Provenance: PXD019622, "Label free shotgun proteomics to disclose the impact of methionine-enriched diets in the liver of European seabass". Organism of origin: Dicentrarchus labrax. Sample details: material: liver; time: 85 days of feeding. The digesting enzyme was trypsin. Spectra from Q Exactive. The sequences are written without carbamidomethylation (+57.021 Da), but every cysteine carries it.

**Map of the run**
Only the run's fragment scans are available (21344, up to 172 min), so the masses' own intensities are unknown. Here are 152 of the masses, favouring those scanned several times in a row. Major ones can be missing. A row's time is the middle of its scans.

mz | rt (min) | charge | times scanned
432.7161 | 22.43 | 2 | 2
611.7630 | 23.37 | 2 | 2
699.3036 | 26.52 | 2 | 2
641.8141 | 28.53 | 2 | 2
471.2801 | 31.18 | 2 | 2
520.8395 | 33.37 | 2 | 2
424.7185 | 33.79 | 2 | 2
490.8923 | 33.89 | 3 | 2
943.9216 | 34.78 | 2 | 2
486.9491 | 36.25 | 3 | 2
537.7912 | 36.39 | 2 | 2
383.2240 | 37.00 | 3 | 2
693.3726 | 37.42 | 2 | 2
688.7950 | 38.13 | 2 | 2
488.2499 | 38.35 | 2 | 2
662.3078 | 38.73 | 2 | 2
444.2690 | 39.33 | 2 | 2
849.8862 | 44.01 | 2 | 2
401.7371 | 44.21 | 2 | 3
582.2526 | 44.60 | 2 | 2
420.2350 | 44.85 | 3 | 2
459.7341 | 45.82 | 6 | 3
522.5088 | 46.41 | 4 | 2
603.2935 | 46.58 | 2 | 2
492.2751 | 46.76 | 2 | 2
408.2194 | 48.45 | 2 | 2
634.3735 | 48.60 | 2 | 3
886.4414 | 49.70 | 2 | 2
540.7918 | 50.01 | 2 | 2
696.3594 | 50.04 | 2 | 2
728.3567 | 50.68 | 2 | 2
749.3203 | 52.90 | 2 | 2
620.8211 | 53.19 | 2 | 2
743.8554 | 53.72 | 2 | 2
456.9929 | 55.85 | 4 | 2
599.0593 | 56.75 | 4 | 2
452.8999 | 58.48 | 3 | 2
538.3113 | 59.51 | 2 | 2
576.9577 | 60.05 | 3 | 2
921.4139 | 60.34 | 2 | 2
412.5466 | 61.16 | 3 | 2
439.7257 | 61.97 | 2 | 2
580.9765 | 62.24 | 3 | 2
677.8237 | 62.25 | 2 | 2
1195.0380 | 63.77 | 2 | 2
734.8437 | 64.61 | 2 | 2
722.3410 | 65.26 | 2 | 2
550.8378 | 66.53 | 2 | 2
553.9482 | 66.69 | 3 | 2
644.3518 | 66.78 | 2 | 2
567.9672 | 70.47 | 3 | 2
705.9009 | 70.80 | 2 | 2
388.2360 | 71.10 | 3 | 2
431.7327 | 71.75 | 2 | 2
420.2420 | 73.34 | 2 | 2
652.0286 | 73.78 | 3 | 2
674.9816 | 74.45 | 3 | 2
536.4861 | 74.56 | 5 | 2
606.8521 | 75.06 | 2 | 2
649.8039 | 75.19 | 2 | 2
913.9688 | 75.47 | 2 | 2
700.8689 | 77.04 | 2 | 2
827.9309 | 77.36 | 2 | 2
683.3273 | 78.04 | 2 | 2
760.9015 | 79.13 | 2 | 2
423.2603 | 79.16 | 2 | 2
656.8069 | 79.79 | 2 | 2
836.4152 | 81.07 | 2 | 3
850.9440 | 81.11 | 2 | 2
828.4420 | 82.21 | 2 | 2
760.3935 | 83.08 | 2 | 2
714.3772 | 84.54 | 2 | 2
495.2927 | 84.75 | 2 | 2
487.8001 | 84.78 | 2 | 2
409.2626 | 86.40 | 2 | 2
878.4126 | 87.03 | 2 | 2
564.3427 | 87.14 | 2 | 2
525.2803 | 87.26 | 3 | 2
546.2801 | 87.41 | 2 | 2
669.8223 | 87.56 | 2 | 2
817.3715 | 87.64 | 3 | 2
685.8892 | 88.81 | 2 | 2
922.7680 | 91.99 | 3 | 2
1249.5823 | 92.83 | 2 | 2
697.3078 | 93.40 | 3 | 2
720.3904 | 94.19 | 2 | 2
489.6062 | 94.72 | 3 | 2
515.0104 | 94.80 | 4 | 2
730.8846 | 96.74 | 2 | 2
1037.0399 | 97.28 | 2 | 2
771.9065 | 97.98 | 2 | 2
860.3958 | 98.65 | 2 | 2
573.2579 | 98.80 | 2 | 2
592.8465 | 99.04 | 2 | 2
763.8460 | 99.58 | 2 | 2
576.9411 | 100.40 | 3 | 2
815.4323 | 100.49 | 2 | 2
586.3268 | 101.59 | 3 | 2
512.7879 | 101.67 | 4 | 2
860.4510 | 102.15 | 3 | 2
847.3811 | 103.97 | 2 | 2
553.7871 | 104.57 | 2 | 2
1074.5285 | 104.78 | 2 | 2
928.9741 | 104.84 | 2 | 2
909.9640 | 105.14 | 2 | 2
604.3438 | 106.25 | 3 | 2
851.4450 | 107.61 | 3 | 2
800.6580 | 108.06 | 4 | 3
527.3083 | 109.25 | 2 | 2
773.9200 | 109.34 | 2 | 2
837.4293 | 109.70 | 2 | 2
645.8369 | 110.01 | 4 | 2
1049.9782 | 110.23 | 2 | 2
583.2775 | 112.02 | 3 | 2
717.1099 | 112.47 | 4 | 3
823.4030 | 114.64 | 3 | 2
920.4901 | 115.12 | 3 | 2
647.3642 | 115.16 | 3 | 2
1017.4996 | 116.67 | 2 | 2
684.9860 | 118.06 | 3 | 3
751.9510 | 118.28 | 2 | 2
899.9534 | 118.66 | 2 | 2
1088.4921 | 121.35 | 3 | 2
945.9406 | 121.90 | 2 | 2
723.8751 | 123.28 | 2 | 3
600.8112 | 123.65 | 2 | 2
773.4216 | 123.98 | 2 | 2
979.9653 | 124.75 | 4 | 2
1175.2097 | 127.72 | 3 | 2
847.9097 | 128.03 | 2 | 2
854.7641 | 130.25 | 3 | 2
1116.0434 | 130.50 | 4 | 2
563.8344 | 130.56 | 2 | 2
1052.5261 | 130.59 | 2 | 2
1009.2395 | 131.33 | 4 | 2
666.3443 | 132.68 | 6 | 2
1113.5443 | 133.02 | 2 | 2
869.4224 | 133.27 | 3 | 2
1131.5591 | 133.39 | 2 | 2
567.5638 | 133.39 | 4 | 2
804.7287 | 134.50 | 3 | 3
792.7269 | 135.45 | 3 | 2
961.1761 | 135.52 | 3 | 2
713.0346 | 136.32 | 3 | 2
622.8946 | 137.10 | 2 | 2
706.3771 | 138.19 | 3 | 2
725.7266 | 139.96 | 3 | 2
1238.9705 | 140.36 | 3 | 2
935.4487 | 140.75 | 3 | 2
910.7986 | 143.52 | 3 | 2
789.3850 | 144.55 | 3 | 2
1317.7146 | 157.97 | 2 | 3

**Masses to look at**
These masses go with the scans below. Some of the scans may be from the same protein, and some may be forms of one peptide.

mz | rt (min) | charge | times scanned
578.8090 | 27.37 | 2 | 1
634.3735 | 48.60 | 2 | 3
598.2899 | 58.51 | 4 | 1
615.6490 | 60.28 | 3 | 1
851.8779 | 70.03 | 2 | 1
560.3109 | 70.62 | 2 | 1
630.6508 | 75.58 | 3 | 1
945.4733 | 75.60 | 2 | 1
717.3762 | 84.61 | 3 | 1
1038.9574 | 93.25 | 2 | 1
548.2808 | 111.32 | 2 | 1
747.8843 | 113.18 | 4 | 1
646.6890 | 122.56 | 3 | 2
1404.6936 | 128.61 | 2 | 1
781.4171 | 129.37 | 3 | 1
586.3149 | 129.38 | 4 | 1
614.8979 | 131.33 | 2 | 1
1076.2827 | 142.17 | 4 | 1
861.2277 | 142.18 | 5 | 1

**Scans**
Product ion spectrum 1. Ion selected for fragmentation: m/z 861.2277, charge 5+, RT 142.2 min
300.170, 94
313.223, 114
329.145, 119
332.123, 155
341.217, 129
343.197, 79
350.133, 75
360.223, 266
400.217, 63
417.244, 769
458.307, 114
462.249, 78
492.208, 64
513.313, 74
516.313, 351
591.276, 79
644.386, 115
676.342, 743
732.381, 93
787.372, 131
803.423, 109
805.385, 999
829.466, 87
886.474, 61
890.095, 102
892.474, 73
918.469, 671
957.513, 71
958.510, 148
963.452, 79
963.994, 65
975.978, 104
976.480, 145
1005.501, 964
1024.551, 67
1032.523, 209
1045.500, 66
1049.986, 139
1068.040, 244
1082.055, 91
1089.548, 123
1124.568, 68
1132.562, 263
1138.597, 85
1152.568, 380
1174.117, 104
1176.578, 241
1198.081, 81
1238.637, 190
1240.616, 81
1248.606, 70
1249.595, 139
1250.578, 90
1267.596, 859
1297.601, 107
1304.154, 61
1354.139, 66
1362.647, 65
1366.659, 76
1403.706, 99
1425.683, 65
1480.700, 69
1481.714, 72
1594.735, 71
Suggested sequence: VLGATDFVNPKDHDKPISEVLAEMTNGGVDFSLECVGNVK
Confidence in the match: very high, 99%
Peak identities: 313.22 -> a4; 329.15 -> int GGVD; 332.12 -> int DFS-H2O; 341.22 -> b4; 343.20 -> y3-NH3; 350.13 -> int DFS; 360.22 -> y3; 400.22 -> y4-NH3; 417.24 -> y4; 516.31 -> y5; 676.34 -> y6; 787.37 -> y7-H2O; 803.42 -> b8; 805.39 -> y7; 918.47 -> y8; 1005.50 -> y9; 1032.52 -> b19++; 1082.06 -> b20++; 1138.60 -> b21++; 1152.57 -> y10; 1174.12 -> b22++; 1238.64 -> b23++; 1240.62 -> b12-NH3; 1249.60 -> y11-H2O; 1250.58 -> y11-NH3; 1267.60 -> y11; 1304.15 -> b24++; 1366.66 -> y12; 1480.70 -> y14; 1481.71 -> y14 13C; 1594.74 -> y15

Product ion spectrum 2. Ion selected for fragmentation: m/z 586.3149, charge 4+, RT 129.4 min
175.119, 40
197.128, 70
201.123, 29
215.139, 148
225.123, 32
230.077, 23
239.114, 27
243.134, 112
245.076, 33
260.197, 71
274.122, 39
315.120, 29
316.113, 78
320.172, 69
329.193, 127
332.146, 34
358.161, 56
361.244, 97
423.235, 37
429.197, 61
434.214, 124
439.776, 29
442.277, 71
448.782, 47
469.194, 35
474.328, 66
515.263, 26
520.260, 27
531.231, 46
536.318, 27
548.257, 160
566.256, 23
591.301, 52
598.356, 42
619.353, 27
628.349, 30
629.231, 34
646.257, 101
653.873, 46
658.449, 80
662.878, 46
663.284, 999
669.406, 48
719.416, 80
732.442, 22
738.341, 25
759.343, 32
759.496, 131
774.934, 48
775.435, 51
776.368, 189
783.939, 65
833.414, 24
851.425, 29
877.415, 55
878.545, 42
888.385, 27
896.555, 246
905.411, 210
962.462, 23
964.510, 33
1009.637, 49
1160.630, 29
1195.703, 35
Suggested sequence: RYNNDLELEDAIHTAILTLK
Confidence in the match: very high, 99%
Peak identities: 197.13 -> int LT-H2O; 215.14 -> int LT; 225.12 -> int LE-H2O; 230.08 -> int ND; 239.11 -> int HT; 243.13 -> int LE; 245.08 -> int ED; 260.20 -> y2; 316.11 -> int EDA; 320.17 -> b2; 332.15 -> b5++; 358.16 -> int DLE; 361.24 -> y3; 423.24 -> int AIHT; 429.20 -> int LEDA; 434.21 -> b3; 439.78 -> y8-H2O++; 448.78 -> y8++; 474.33 -> y4; 520.26 -> a4; 531.23 -> b4-NH3; 548.26 -> b4; 598.36 -> y11++; 646.26 -> b5-NH3; 653.87 -> y12-H2O++; 658.45 -> y6; 662.88 -> y12++; 663.28 -> b5; 719.42 -> y13++; 759.34 -> b6-NH3; 759.50 -> y7; 774.93 -> y14-H2O++; 775.44 -> y14-H2O++ 13C; 776.37 -> b6; 783.94 -> y14++; 877.42 -> a7; 878.55 -> y8-H2O; 888.39 -> b7-NH3; 896.56 -> y8; 905.41 -> b7; 1009.64 -> y9; 1195.70 -> y11

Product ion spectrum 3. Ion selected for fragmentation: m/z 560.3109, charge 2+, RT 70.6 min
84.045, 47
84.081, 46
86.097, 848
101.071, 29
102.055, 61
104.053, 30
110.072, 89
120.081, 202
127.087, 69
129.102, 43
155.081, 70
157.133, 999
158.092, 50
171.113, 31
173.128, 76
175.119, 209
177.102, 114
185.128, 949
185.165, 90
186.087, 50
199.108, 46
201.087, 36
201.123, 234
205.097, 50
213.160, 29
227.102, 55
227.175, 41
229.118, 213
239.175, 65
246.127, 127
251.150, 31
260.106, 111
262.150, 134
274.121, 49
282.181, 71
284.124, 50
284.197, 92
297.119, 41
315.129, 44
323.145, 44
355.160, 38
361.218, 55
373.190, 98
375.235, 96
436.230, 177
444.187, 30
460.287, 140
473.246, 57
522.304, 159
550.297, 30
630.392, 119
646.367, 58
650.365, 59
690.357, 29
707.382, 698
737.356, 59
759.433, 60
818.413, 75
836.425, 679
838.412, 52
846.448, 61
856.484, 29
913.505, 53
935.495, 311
Suggested sequence: ALVEGQFLSR
Confidence in the match: very high, 99%
Peak identities: 84.05 -> E-H2O immonium; 86.10 -> L/I immonium; 101.07 -> Q immonium; 102.06 -> E immonium; 120.08 -> F immonium; 157.13 -> a2; 158.09 -> y1-NH3; 173.13 -> int LS-CO; 175.12 -> y1; 185.13 -> b2; 185.17 -> int LV-CO; 186.09 -> int GQ; 201.12 -> int LS; 213.16 -> int LV; 229.12 -> int VE; 262.15 -> y2; 284.20 -> b3; 297.12 -> int EGQ-H2O; 315.13 -> int EGQ; 375.24 -> y3; 522.30 -> y4; 650.37 -> y5; 690.36 -> y6-NH3; 707.38 -> y6; 818.41 -> y7-H2O; 836.43 -> y7; 935.50 -> y8
Looks chimeric with: HGGAIPIVPTSEFQAR (3+), giving 323.15 -> b4; 436.23 -> b5; 646.37 -> b7; 737.36 -> y6

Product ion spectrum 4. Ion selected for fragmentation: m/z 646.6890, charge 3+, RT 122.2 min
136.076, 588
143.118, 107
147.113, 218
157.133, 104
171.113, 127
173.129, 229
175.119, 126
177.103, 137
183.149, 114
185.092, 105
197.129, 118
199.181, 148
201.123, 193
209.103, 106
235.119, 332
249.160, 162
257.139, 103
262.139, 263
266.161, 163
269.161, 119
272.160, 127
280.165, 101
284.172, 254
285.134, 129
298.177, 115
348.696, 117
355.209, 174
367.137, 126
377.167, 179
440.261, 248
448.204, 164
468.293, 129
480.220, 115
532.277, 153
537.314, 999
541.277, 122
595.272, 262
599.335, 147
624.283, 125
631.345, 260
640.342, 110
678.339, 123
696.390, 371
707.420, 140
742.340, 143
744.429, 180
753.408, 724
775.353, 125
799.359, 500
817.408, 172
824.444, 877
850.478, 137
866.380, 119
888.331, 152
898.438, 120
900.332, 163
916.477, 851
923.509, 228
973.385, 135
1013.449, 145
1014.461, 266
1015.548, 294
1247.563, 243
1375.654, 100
Suggested sequence: VPSIYAIGDVVAGPMLAHK
Confidence in the match: very high, 99%
Peak identities: 136.08 -> Y immonium; 147.11 -> y1; 197.13 -> b2; 266.16 -> y2-H2O; 280.17 -> int PSI-H2O; 284.17 -> y2; 298.18 -> int PSI; 348.70 -> y6++; 355.21 -> y3; 468.29 -> y4; 532.28 -> int PSIYA; 599.34 -> y5; 631.35 -> b6; 696.39 -> y6; 744.43 -> b7; 753.41 -> y7; 824.44 -> y8; 916.48 -> b9; 923.51 -> y9; 1015.55 -> b10

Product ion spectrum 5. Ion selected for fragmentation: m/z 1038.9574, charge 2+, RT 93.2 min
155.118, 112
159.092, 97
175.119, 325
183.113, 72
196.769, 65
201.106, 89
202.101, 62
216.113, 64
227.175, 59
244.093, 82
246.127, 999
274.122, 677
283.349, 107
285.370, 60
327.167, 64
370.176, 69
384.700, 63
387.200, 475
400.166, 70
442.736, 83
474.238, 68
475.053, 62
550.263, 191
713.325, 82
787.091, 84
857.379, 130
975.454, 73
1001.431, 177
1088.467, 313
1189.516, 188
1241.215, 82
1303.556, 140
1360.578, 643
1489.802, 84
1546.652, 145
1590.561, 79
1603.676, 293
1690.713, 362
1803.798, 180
Suggested sequence: CLISGWGNTSGSGSYYPDR
Confidence in the match: very high, 99%
Peak identities: 159.09 -> W immonium; 175.12 -> y1; 227.18 -> int LI; 246.13 -> a2; 274.12 -> b2; 370.18 -> y3-NH3; 474.24 -> b4; 550.26 -> y4; 713.33 -> y5; 857.38 -> y7; 1001.43 -> y9; 1088.47 -> y10; 1189.52 -> y11; 1303.56 -> y12; 1360.58 -> y13; 1546.65 -> y14; 1603.68 -> y15; 1690.71 -> b16; 1803.80 -> y17

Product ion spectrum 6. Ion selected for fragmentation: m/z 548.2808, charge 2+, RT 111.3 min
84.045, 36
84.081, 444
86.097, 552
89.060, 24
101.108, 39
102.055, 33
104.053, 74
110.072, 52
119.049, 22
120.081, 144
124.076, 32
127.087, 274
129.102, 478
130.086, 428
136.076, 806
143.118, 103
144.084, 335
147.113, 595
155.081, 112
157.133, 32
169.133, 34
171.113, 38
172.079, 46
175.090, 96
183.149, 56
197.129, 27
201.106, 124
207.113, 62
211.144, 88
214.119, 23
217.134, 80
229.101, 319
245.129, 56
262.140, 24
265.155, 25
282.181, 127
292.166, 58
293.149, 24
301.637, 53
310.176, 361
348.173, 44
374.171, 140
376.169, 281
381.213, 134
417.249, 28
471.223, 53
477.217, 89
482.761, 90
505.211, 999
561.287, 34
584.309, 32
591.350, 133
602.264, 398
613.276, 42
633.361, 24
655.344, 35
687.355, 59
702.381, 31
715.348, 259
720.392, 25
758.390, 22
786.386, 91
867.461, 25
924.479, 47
Suggested sequence: no confident match

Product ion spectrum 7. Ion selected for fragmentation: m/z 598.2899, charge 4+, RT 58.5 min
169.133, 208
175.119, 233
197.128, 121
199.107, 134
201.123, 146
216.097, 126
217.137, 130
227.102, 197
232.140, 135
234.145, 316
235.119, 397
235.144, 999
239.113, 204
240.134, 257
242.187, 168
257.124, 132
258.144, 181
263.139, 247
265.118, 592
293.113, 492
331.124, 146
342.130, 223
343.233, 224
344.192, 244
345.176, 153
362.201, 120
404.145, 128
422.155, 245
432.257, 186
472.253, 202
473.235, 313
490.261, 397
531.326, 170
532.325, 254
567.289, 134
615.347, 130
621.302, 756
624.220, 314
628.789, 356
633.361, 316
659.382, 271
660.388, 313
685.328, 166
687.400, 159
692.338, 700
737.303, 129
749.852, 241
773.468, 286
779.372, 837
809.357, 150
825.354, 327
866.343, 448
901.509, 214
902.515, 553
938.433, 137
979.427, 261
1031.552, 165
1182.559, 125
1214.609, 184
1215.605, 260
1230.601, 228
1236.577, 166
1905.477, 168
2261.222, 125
Suggested sequence: VYEKLPCHGGDLELSAMQQSK
Confidence in the match: very high, 99%
Peak identities: 234.15 -> y2; 235.14 -> a2; 263.14 -> b2; 344.19 -> y3-H2O; 345.18 -> y3-NH3; 362.20 -> y3; 472.25 -> y4-H2O; 473.24 -> y4-NH3; 490.26 -> y4; 615.35 -> b5-H2O; 621.30 -> y5; 624.22 -> int PCHGGD; 628.79 -> b11++; 633.36 -> b5; 685.33 -> b12++; 692.34 -> y6; 749.85 -> b13++; 779.37 -> y7

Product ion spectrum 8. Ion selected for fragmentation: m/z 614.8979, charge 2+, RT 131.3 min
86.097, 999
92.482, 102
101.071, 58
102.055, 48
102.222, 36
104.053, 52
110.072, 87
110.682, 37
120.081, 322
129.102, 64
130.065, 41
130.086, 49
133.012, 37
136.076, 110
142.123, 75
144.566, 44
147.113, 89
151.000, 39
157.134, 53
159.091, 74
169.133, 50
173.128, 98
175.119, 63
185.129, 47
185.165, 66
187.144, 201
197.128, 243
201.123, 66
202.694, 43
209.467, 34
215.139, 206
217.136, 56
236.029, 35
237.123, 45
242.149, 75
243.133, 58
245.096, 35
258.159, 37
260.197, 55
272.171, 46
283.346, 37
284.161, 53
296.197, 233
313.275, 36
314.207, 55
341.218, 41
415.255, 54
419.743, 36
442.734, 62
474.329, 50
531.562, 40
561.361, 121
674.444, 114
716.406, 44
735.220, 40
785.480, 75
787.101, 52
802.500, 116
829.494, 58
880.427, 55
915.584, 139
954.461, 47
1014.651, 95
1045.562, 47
Suggested sequence: ITVLQLSTLLK
Confidence in the match: very high, 99%
Peak identities: 86.10 -> L/I immonium; 101.07 -> Q immonium; 129.10 -> y1-H2O; 130.09 -> y1-NH3; 147.11 -> y1; 173.13 -> int TV-CO; 187.14 -> a2; 197.13 -> b2-H2O; 201.12 -> int TV; 215.14 -> b2; 242.15 -> int LQ; 260.20 -> y2; 296.20 -> b3-H2O; 314.21 -> b3; 341.22 -> int VLQ; 415.26 -> int LSTL; 474.33 -> y4; 561.36 -> y5; 674.44 -> y6; 785.48 -> y7-NH3; 802.50 -> y7; 915.58 -> y8; 1014.65 -> y9

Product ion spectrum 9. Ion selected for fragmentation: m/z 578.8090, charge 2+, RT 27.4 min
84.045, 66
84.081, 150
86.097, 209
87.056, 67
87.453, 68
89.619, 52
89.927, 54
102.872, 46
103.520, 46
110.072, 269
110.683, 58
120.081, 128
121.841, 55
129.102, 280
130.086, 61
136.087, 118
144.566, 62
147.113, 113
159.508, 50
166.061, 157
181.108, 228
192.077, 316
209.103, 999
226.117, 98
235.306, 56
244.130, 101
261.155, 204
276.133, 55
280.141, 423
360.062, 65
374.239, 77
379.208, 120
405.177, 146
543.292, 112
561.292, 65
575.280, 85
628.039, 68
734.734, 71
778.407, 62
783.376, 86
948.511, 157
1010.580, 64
Suggested sequence: AHAVFQEINK
Confidence in the match: very high, 99%
Peak identities: 84.05 -> E-H2O immonium; 84.08 -> K-NH3 immonium; 86.10 -> L/I immonium; 87.06 -> N immonium; 110.07 -> H immonium; 120.08 -> F immonium; 129.10 -> y1-H2O; 130.09 -> y1-NH3; 147.11 -> y1; 181.11 -> a2; 209.10 -> b2; 244.13 -> y2-NH3; 261.16 -> y2; 276.13 -> int FQ; 280.14 -> b3; 374.24 -> y3; 379.21 -> b4; 405.18 -> int FQE; 543.29 -> y9++; 778.41 -> y6; 783.38 -> b7; 948.51 -> y8

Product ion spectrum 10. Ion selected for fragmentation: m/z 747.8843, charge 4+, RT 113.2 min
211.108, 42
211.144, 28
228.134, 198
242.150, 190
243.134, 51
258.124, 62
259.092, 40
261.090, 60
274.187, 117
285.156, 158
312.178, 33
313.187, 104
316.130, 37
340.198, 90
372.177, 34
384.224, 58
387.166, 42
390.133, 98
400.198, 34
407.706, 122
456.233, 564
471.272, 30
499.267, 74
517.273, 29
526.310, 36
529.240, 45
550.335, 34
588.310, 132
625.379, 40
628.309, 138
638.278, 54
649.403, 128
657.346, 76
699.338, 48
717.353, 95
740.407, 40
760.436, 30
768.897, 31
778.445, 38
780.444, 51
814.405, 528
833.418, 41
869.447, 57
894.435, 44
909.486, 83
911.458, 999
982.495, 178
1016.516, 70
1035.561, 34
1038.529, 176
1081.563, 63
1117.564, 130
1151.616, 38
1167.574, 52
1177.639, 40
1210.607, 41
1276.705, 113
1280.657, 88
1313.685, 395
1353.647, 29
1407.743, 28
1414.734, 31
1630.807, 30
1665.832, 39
Suggested sequence: AAVAWEPNKPLVMEEIEVAPPEANEVR
Confidence in the match: very high, 99%
Peak identities: 211.14 -> int PL; 242.15 -> b3; 243.13 -> int EI; 258.12 -> int AW; 259.09 -> int EE; 261.09 -> int ME; 274.19 -> y2; 313.19 -> b4; 316.13 -> int WE; 340.20 -> int PNK; 372.18 -> int EEI; 387.17 -> int AWE; 390.13 -> int MEE; 407.71 -> y7++; 456.23 -> y8++; 471.27 -> a5; 499.27 -> b5; 517.27 -> y4; 550.34 -> int PNKPL; 588.31 -> y5; 628.31 -> b6; 638.28 -> int PPEANE; 649.40 -> int PNKPLV; 699.34 -> y6-H2O; 717.35 -> y6; 768.90 -> b14++; 814.41 -> y7; 833.42 -> b15++; 894.44 -> y8-NH3; 911.46 -> y8; 982.50 -> y9; 1081.56 -> y10; 1177.64 -> b11; 1210.61 -> y11; 1276.71 -> b12; 1407.74 -> b13; 1665.83 -> b15
Looks chimeric with: NLGVVMDTTPVTFEDVTIHR (3+), giving 228.13 -> b2; 285.16 -> b3; 312.18 -> y2; 384.22 -> b4; 526.31 -> y4; 625.38 -> y5; 740.41 -> y6; 869.45 -> y7; 1016.52 -> y8; 1117.56 -> y9; 1313.69 -> y11; 1414.73 -> y12; 1630.81 -> y14

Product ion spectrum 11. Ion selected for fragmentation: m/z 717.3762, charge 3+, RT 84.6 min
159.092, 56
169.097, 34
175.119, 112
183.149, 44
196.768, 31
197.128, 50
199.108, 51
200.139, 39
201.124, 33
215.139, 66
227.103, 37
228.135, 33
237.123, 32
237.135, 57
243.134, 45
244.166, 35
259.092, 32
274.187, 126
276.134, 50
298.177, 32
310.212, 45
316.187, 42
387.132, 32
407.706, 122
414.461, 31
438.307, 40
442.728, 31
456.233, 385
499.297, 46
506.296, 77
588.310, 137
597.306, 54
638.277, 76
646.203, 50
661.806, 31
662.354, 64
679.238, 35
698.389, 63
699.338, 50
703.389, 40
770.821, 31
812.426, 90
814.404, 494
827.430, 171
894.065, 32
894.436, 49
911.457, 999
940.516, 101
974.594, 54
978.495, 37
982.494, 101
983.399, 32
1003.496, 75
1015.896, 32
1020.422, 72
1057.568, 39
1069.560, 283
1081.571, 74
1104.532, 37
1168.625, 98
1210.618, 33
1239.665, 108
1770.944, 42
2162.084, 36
Relative to scan 10, this peptide measures about 838.40 Da lighter. The peaks in common include scan 10's y2, y5, y7, y7++, y8, y8++, y9 and y10. Shifted by that mass: scan 10's b12 to 438.31 (b4 here), b15 to 827.43 (b7 here).
Suggested sequence: KPLVMEEIEVAPPEANEVR
Confidence in the match: very high, 99%
Peak identities: 169.10 -> int AP; 175.12 -> y1; 199.11 -> int PE-CO; 215.14 -> int EI-CO; 227.10 -> int PE; 243.13 -> int EI; 259.09 -> int EE; 274.19 -> y2; 310.21 -> int PLV; 407.71 -> y7++; 438.31 -> b4; 456.23 -> y8++; 588.31 -> y5; 638.28 -> int PPEANE; 662.35 -> y12++; 698.39 -> b6; 699.34 -> y6-H2O; 814.40 -> y7; 827.43 -> b7; 894.44 -> y8-NH3; 911.46 -> y8; 940.52 -> b8; 982.49 -> y9; 1069.56 -> b9; 1081.57 -> y10; 1168.63 -> b10; 1239.67 -> b11

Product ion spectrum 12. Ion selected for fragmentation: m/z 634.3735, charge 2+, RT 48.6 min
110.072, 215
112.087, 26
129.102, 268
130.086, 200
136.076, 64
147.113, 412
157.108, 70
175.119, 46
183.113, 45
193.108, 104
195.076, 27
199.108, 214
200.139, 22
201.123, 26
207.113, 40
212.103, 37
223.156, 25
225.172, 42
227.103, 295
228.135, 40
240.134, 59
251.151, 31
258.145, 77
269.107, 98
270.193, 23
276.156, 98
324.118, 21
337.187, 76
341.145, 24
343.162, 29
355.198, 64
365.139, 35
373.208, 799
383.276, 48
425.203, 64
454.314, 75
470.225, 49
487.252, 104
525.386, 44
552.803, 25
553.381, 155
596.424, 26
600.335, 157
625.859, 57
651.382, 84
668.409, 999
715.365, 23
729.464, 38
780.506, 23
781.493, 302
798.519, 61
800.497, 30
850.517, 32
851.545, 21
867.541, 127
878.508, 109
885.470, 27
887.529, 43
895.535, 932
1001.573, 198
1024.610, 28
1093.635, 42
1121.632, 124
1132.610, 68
Suggested sequence: RIIAVDINPEK
Confidence in the match: very high, 99%
Peak identities: 112.09 -> R-NH3 immonium; 129.10 -> y1-H2O; 130.09 -> y1-NH3; 147.11 -> y1; 199.11 -> int PE-CO; 200.14 -> int IN-CO; 212.10 -> int NP; 227.10 -> int PE; 228.14 -> int IN; 258.15 -> y2-H2O; 270.19 -> b2; 276.16 -> y2; 341.15 -> int NPE; 343.16 -> int DIN; 355.20 -> y3-H2O; 373.21 -> y3; 383.28 -> b3; 454.31 -> b4; 470.23 -> y4-NH3; 487.25 -> y4; 525.39 -> a5; 552.80 -> b10-NH3++; 553.38 -> b5; 600.34 -> y5; 625.86 -> p-NH3++; 651.38 -> b6-NH3; 668.41 -> b6; 715.37 -> y6; 781.49 -> b7; 867.54 -> a8; 878.51 -> b8-NH3; 885.47 -> y8; 895.54 -> b8; 1093.64 -> y10-H2O; 1121.63 -> b10

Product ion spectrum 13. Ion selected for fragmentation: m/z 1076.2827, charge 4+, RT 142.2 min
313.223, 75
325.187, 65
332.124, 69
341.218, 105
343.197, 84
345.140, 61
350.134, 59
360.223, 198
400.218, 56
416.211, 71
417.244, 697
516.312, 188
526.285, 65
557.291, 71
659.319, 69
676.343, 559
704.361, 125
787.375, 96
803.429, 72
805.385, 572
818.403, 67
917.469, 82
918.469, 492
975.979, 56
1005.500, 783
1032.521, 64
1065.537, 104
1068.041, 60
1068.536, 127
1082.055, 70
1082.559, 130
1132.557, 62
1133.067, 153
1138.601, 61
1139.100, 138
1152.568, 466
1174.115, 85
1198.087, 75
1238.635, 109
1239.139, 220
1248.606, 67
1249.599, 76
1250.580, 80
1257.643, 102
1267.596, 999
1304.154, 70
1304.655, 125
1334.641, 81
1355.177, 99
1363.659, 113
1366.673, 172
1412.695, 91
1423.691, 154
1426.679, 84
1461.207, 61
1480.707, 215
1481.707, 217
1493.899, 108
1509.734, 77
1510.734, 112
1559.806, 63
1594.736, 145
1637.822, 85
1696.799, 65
Same neutral mass as scan 1, at another charge and at about the same time. Shared peaks include scan 1's y7, y8, y9, y10, y11, y12, y14 and y15.
Suggested sequence: VLGATDFVNPKDHDKPISEVLAEMTNGGVDFSLECVGNVK
Confidence in the match: very high, 99%
Peak identities: 313.22 -> a4; 332.12 -> int AEM; 341.22 -> b4; 343.20 -> y3-NH3; 345.14 -> int GATD; 350.13 -> int DFS; 360.22 -> y3; 400.22 -> y4-NH3; 417.24 -> y4; 516.31 -> y5; 526.29 -> int PISEV; 557.29 -> b6; 659.32 -> y6-NH3; 676.34 -> y6; 704.36 -> b7; 787.38 -> y7-H2O; 803.43 -> b8; 805.39 -> y7; 917.47 -> b9; 918.47 -> y8; 1005.50 -> y9; 1032.52 -> b19++; 1082.06 -> b20++; 1082.56 -> b20++ 13C; 1138.60 -> b21++; 1139.10 -> b21++ 13C; 1152.57 -> y10; 1174.12 -> b22++; 1238.64 -> b23++; 1239.14 -> b23++ 13C; 1257.64 -> b12; 1267.60 -> y11; 1304.15 -> b24++; 1304.66 -> b24++ 13C; 1366.67 -> y12; 1423.69 -> y13; 1480.71 -> y14; 1481.71 -> y14 13C; 1509.73 -> b14; 1510.73 -> b14 13C; 1594.74 -> y15; 1637.82 -> b15

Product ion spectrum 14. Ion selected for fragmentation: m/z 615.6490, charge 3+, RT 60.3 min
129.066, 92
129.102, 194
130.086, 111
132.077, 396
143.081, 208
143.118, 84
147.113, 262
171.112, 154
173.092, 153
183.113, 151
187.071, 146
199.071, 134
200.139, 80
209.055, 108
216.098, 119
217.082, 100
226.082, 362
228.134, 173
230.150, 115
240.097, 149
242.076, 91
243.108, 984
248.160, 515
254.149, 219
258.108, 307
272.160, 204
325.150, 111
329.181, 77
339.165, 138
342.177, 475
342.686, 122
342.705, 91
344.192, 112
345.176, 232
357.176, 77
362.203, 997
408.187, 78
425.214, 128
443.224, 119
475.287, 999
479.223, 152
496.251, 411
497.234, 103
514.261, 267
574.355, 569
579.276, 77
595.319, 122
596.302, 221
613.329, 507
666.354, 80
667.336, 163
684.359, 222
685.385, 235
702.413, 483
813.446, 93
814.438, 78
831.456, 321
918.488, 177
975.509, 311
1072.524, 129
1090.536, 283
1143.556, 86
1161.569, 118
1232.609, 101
Suggested sequence: NQVTAVAADGSEQVINTK
Confidence in the match: very high, 99%
Peak identities: 129.10 -> y1-H2O; 130.09 -> y1-NH3; 143.08 -> int AA; 143.12 -> int AV-CO; 147.11 -> y1; 171.11 -> int AV; 173.09 -> y3-NH3++; 187.07 -> int AD; 199.07 -> int SE-H2O; 200.14 -> int QV-CO; 216.10 -> int NT; 217.08 -> int SE; 226.08 -> b2-NH3; 228.13 -> int QV; 230.15 -> y2-H2O; 240.10 -> int EQ-H2O; 243.11 -> b2; 248.16 -> y2; 254.15 -> int VTA-H2O; 258.11 -> int EQ; 272.16 -> int VTA; 325.15 -> b3-NH3; 329.18 -> int QVT; 339.17 -> int EQV-H2O; 342.18 -> b3; 342.71 -> y6-H2O++; 344.19 -> y3-H2O; 345.18 -> y3-NH3; 357.18 -> int EQV; 362.20 -> y3; 425.21 -> b4-H2O; 443.22 -> b4; 475.29 -> y4; 496.25 -> b5-H2O; 497.23 -> b5-NH3; 514.26 -> b5; 574.36 -> y5; 595.32 -> b6-H2O; 596.30 -> b6-NH3; 613.33 -> b6; 667.34 -> b7-NH3; 684.36 -> b7; 685.39 -> y6-NH3; 702.41 -> y6; 813.45 -> y7-H2O; 831.46 -> y7; 918.49 -> y8; 975.51 -> y9; 1072.52 -> y10-H2O; 1090.54 -> y10; 1143.56 -> y11-H2O; 1161.57 -> y11; 1232.61 -> y12

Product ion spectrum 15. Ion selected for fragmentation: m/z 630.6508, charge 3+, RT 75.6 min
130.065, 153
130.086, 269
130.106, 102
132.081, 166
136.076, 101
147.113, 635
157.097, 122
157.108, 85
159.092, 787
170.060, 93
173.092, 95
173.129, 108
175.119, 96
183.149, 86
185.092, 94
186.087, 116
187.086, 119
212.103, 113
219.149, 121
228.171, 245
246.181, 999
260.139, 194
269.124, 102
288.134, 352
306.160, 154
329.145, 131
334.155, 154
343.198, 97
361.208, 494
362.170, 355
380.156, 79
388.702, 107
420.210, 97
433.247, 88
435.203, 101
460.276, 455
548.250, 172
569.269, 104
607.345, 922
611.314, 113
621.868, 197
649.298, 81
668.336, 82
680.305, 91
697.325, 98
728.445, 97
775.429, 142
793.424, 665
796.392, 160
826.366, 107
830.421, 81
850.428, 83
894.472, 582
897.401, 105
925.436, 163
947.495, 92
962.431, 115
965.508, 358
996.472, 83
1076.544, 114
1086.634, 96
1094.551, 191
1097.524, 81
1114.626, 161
Suggested sequence: VKDGPNGQEATWFVDVK
Confidence in the match: very high, 99%
Peak identities: 130.09 -> y1-NH3; 147.11 -> y1; 159.09 -> W immonium; 173.09 -> int AT; 186.09 -> int GQ; 212.10 -> int PN; 228.17 -> b2; 246.18 -> y2; 260.14 -> int TW-CO; 269.12 -> int GPN; 288.13 -> int TW; 306.16 -> b6++; 329.15 -> int QEA; 334.16 -> int WF; 343.20 -> b3; 361.21 -> y3; 362.17 -> int FVD; 388.70 -> y6-NH3++; 435.20 -> int TWF; 460.28 -> y4; 548.25 -> int WFVD; 607.35 -> y5; 611.31 -> b6; 668.34 -> b7; 793.42 -> y6; 796.39 -> b8; 894.47 -> y7; 925.44 -> b9; 947.50 -> y8-H2O; 965.51 -> y8; 996.47 -> b10; 1076.54 -> y9-H2O; 1094.55 -> y9; 1097.52 -> b11

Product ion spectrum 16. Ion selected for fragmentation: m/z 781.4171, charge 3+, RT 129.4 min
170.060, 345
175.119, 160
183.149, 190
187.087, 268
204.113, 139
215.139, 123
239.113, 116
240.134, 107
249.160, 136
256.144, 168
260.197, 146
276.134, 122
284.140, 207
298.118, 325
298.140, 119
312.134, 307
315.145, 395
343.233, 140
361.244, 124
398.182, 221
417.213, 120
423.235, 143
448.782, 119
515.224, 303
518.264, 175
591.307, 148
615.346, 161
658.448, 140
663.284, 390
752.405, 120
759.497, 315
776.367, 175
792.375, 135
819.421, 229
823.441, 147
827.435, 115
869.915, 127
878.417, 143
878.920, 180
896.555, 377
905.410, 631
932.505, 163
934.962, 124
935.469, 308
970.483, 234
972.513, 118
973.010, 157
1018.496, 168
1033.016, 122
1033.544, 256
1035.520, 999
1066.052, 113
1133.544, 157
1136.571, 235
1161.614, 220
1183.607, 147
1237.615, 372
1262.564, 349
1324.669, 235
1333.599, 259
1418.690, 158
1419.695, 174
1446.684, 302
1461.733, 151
Same neutral mass as scan 2, in a different charge state and at about the same time. Shared peaks include scan 2's b6, b7, y2, y3, y6, y7, y8 and y8++.
Suggested sequence: RYNNDLELEDAIHTAILTLK
Confidence in the match: very high, 99%
Peak identities: 260.20 -> y2; 343.23 -> y3-H2O; 361.24 -> y3; 423.24 -> int AIHT; 448.78 -> y8++; 658.45 -> y6; 663.28 -> b5; 759.50 -> y7; 776.37 -> b6; 792.38 -> b13++; 878.42 -> b15++; 878.92 -> b15++ 13C; 896.56 -> y8; 905.41 -> b7; 934.96 -> b16++; 1018.50 -> b8; 1033.02 -> b18-H2O++; 1262.56 -> b10; 1333.60 -> b11; 1418.69 -> a12; 1419.70 -> a12 13C; 1446.68 -> b12

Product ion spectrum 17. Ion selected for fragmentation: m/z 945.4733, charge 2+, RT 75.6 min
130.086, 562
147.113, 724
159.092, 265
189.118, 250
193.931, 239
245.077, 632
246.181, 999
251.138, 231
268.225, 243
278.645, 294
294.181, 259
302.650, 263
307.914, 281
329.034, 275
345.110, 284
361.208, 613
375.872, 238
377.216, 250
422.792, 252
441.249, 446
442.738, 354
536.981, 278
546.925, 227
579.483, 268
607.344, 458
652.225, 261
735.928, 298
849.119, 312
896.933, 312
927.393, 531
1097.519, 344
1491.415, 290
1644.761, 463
The same neutral mass as scan 15, in a different charge state and at about the same time. The peaks in common include scan 15's b11, y1, y2, y3 and y5.
Suggested sequence: VKDGPNGQEATWFVDVK
Confidence in the match: high, 90%
Peak identities: 130.09 -> y1-NH3; 147.11 -> y1; 159.09 -> W immonium; 246.18 -> y2; 361.21 -> y3; 607.34 -> y5; 1097.52 -> b11; 1644.76 -> b15

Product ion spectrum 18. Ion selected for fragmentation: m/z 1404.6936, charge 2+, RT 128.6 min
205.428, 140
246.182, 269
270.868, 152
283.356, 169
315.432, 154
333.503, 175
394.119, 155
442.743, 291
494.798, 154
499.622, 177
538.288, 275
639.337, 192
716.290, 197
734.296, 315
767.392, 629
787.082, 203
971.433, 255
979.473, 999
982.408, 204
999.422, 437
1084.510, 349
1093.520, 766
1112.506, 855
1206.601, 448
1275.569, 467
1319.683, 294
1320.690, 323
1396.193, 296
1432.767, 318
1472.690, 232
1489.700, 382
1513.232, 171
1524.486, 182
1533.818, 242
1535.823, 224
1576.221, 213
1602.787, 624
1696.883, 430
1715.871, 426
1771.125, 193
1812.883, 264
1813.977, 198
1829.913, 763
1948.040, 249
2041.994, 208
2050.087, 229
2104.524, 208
Suggested sequence: unknown

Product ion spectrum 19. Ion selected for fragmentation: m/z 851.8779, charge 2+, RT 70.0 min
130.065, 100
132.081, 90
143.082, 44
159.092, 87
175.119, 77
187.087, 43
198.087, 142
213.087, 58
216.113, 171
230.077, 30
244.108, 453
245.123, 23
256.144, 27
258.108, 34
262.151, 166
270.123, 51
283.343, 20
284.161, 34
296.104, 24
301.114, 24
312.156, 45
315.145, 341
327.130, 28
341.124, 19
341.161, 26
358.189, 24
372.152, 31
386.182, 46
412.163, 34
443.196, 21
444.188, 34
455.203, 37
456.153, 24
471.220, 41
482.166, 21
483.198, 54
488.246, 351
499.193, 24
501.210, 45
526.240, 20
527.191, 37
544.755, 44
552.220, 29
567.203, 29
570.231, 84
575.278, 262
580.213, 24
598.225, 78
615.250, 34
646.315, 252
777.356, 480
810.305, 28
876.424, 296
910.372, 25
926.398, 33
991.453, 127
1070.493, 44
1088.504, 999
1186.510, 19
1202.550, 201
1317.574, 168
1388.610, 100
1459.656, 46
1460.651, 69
Suggested sequence: GWAADNPDVMASPESR
Confidence in the match: very high, 99%
Peak identities: 143.08 -> int AA; 159.09 -> W immonium; 175.12 -> y1; 213.09 -> int PD; 216.11 -> a2; 230.08 -> int DN; 244.11 -> b2; 245.12 -> y2-NH3; 258.11 -> int AAD; 262.15 -> y2; 301.11 -> int ADN; 312.16 -> int PDV; 315.15 -> b3; 327.13 -> int DNP; 358.19 -> a4; 372.15 -> int AADN; 386.18 -> b4; 443.20 -> int PDVM; 444.19 -> int WAAD; 471.22 -> y4-NH3; 483.20 -> b5-H2O; 488.25 -> y4; 501.21 -> b5; 544.76 -> y10++; 575.28 -> y5; 598.23 -> b6-NH3; 615.25 -> b6; 646.32 -> y6; 777.36 -> y7; 810.31 -> b8-NH3; 876.42 -> y8; 926.40 -> b9; 991.45 -> y9; 1070.49 -> y10-H2O; 1088.50 -> y10; 1202.55 -> y11; 1317.57 -> y12; 1388.61 -> y13; 1459.66 -> y14; 1460.65 -> y14 13C

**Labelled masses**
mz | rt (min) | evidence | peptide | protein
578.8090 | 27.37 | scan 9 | AHAVFQEINK | scp2b
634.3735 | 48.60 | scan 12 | RIIAVDINPEK | Enoyl reductase (ER) domain-containing protein (A0A8P4K828)
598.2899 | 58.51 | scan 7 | VYEKLPCHGGDLELSAMQQSK | CYTB
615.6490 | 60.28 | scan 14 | NQVTAVAADGSEQVINTK | dldh
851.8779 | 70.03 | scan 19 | GWAADNPDVMASPESR | Enoyl reductase (ER) domain-containing protein (A0A8P4K828)
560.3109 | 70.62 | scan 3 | ALVEGQFLSR | xylb
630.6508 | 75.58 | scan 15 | VKDGPNGQEATWFVDVK | scp2b
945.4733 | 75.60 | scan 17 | VKDGPNGQEATWFVDVK | scp2b
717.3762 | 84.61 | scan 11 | KPLVMEEIEVAPPEANEVR | Enoyl reductase (ER) domain-containing protein (A0A8P4K828)
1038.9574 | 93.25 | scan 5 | CLISGWGNTSGSGSYYPDR | trypsin (A0A8C4F9G2)
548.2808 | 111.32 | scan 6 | unknown | -
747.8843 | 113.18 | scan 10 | AAVAWEPNKPLVMEEIEVAPPEANEVR | Enoyl reductase (ER) domain-containing protein (A0A8P4K828)
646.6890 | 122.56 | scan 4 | VPSIYAIGDVVAGPMLAHK | dldh
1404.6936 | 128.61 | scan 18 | unknown | -
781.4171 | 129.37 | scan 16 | RYNNDLELEDAIHTAILTLK | psma2a
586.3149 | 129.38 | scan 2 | RYNNDLELEDAIHTAILTLK | psma2a
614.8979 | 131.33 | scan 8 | ITVLQLSTLLK | ubr4
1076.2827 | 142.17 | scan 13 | VLGATDFVNPKDHDKPISEVLAEMTNGGVDFSLECVGNVK | Enoyl reductase (ER) domain-containing protein (A0A8P4K828)
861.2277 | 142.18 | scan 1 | VLGATDFVNPKDHDKPISEVLAEMTNGGVDFSLECVGNVK | Enoyl reductase (ER) domain-containing protein (A0A8P4K828)

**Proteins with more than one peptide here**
- Scans 1, 10, 11, 12, 13 and 19: 5 peptides of Enoyl reductase (ER) domain-containing protein (LOC127357745, A0A8P4K828). These scans cover residues 12-38, 116-131, 220-230 and 236-275 of its 378 residues.
- Scans 4 and 14: 2 peptides of Dihydrolipoyl dehydrogenase (dldh, A0A8P4GCD7). These scans cover residues 159-176 and 346-364 of its 508 residues.
- Scans 9, 15 and 17: 2 peptides of Sterol carrier protein 2b (scp2b, A0A8C4E3E0). These scans cover residues 70-79 and 100-116 of its 184 residues.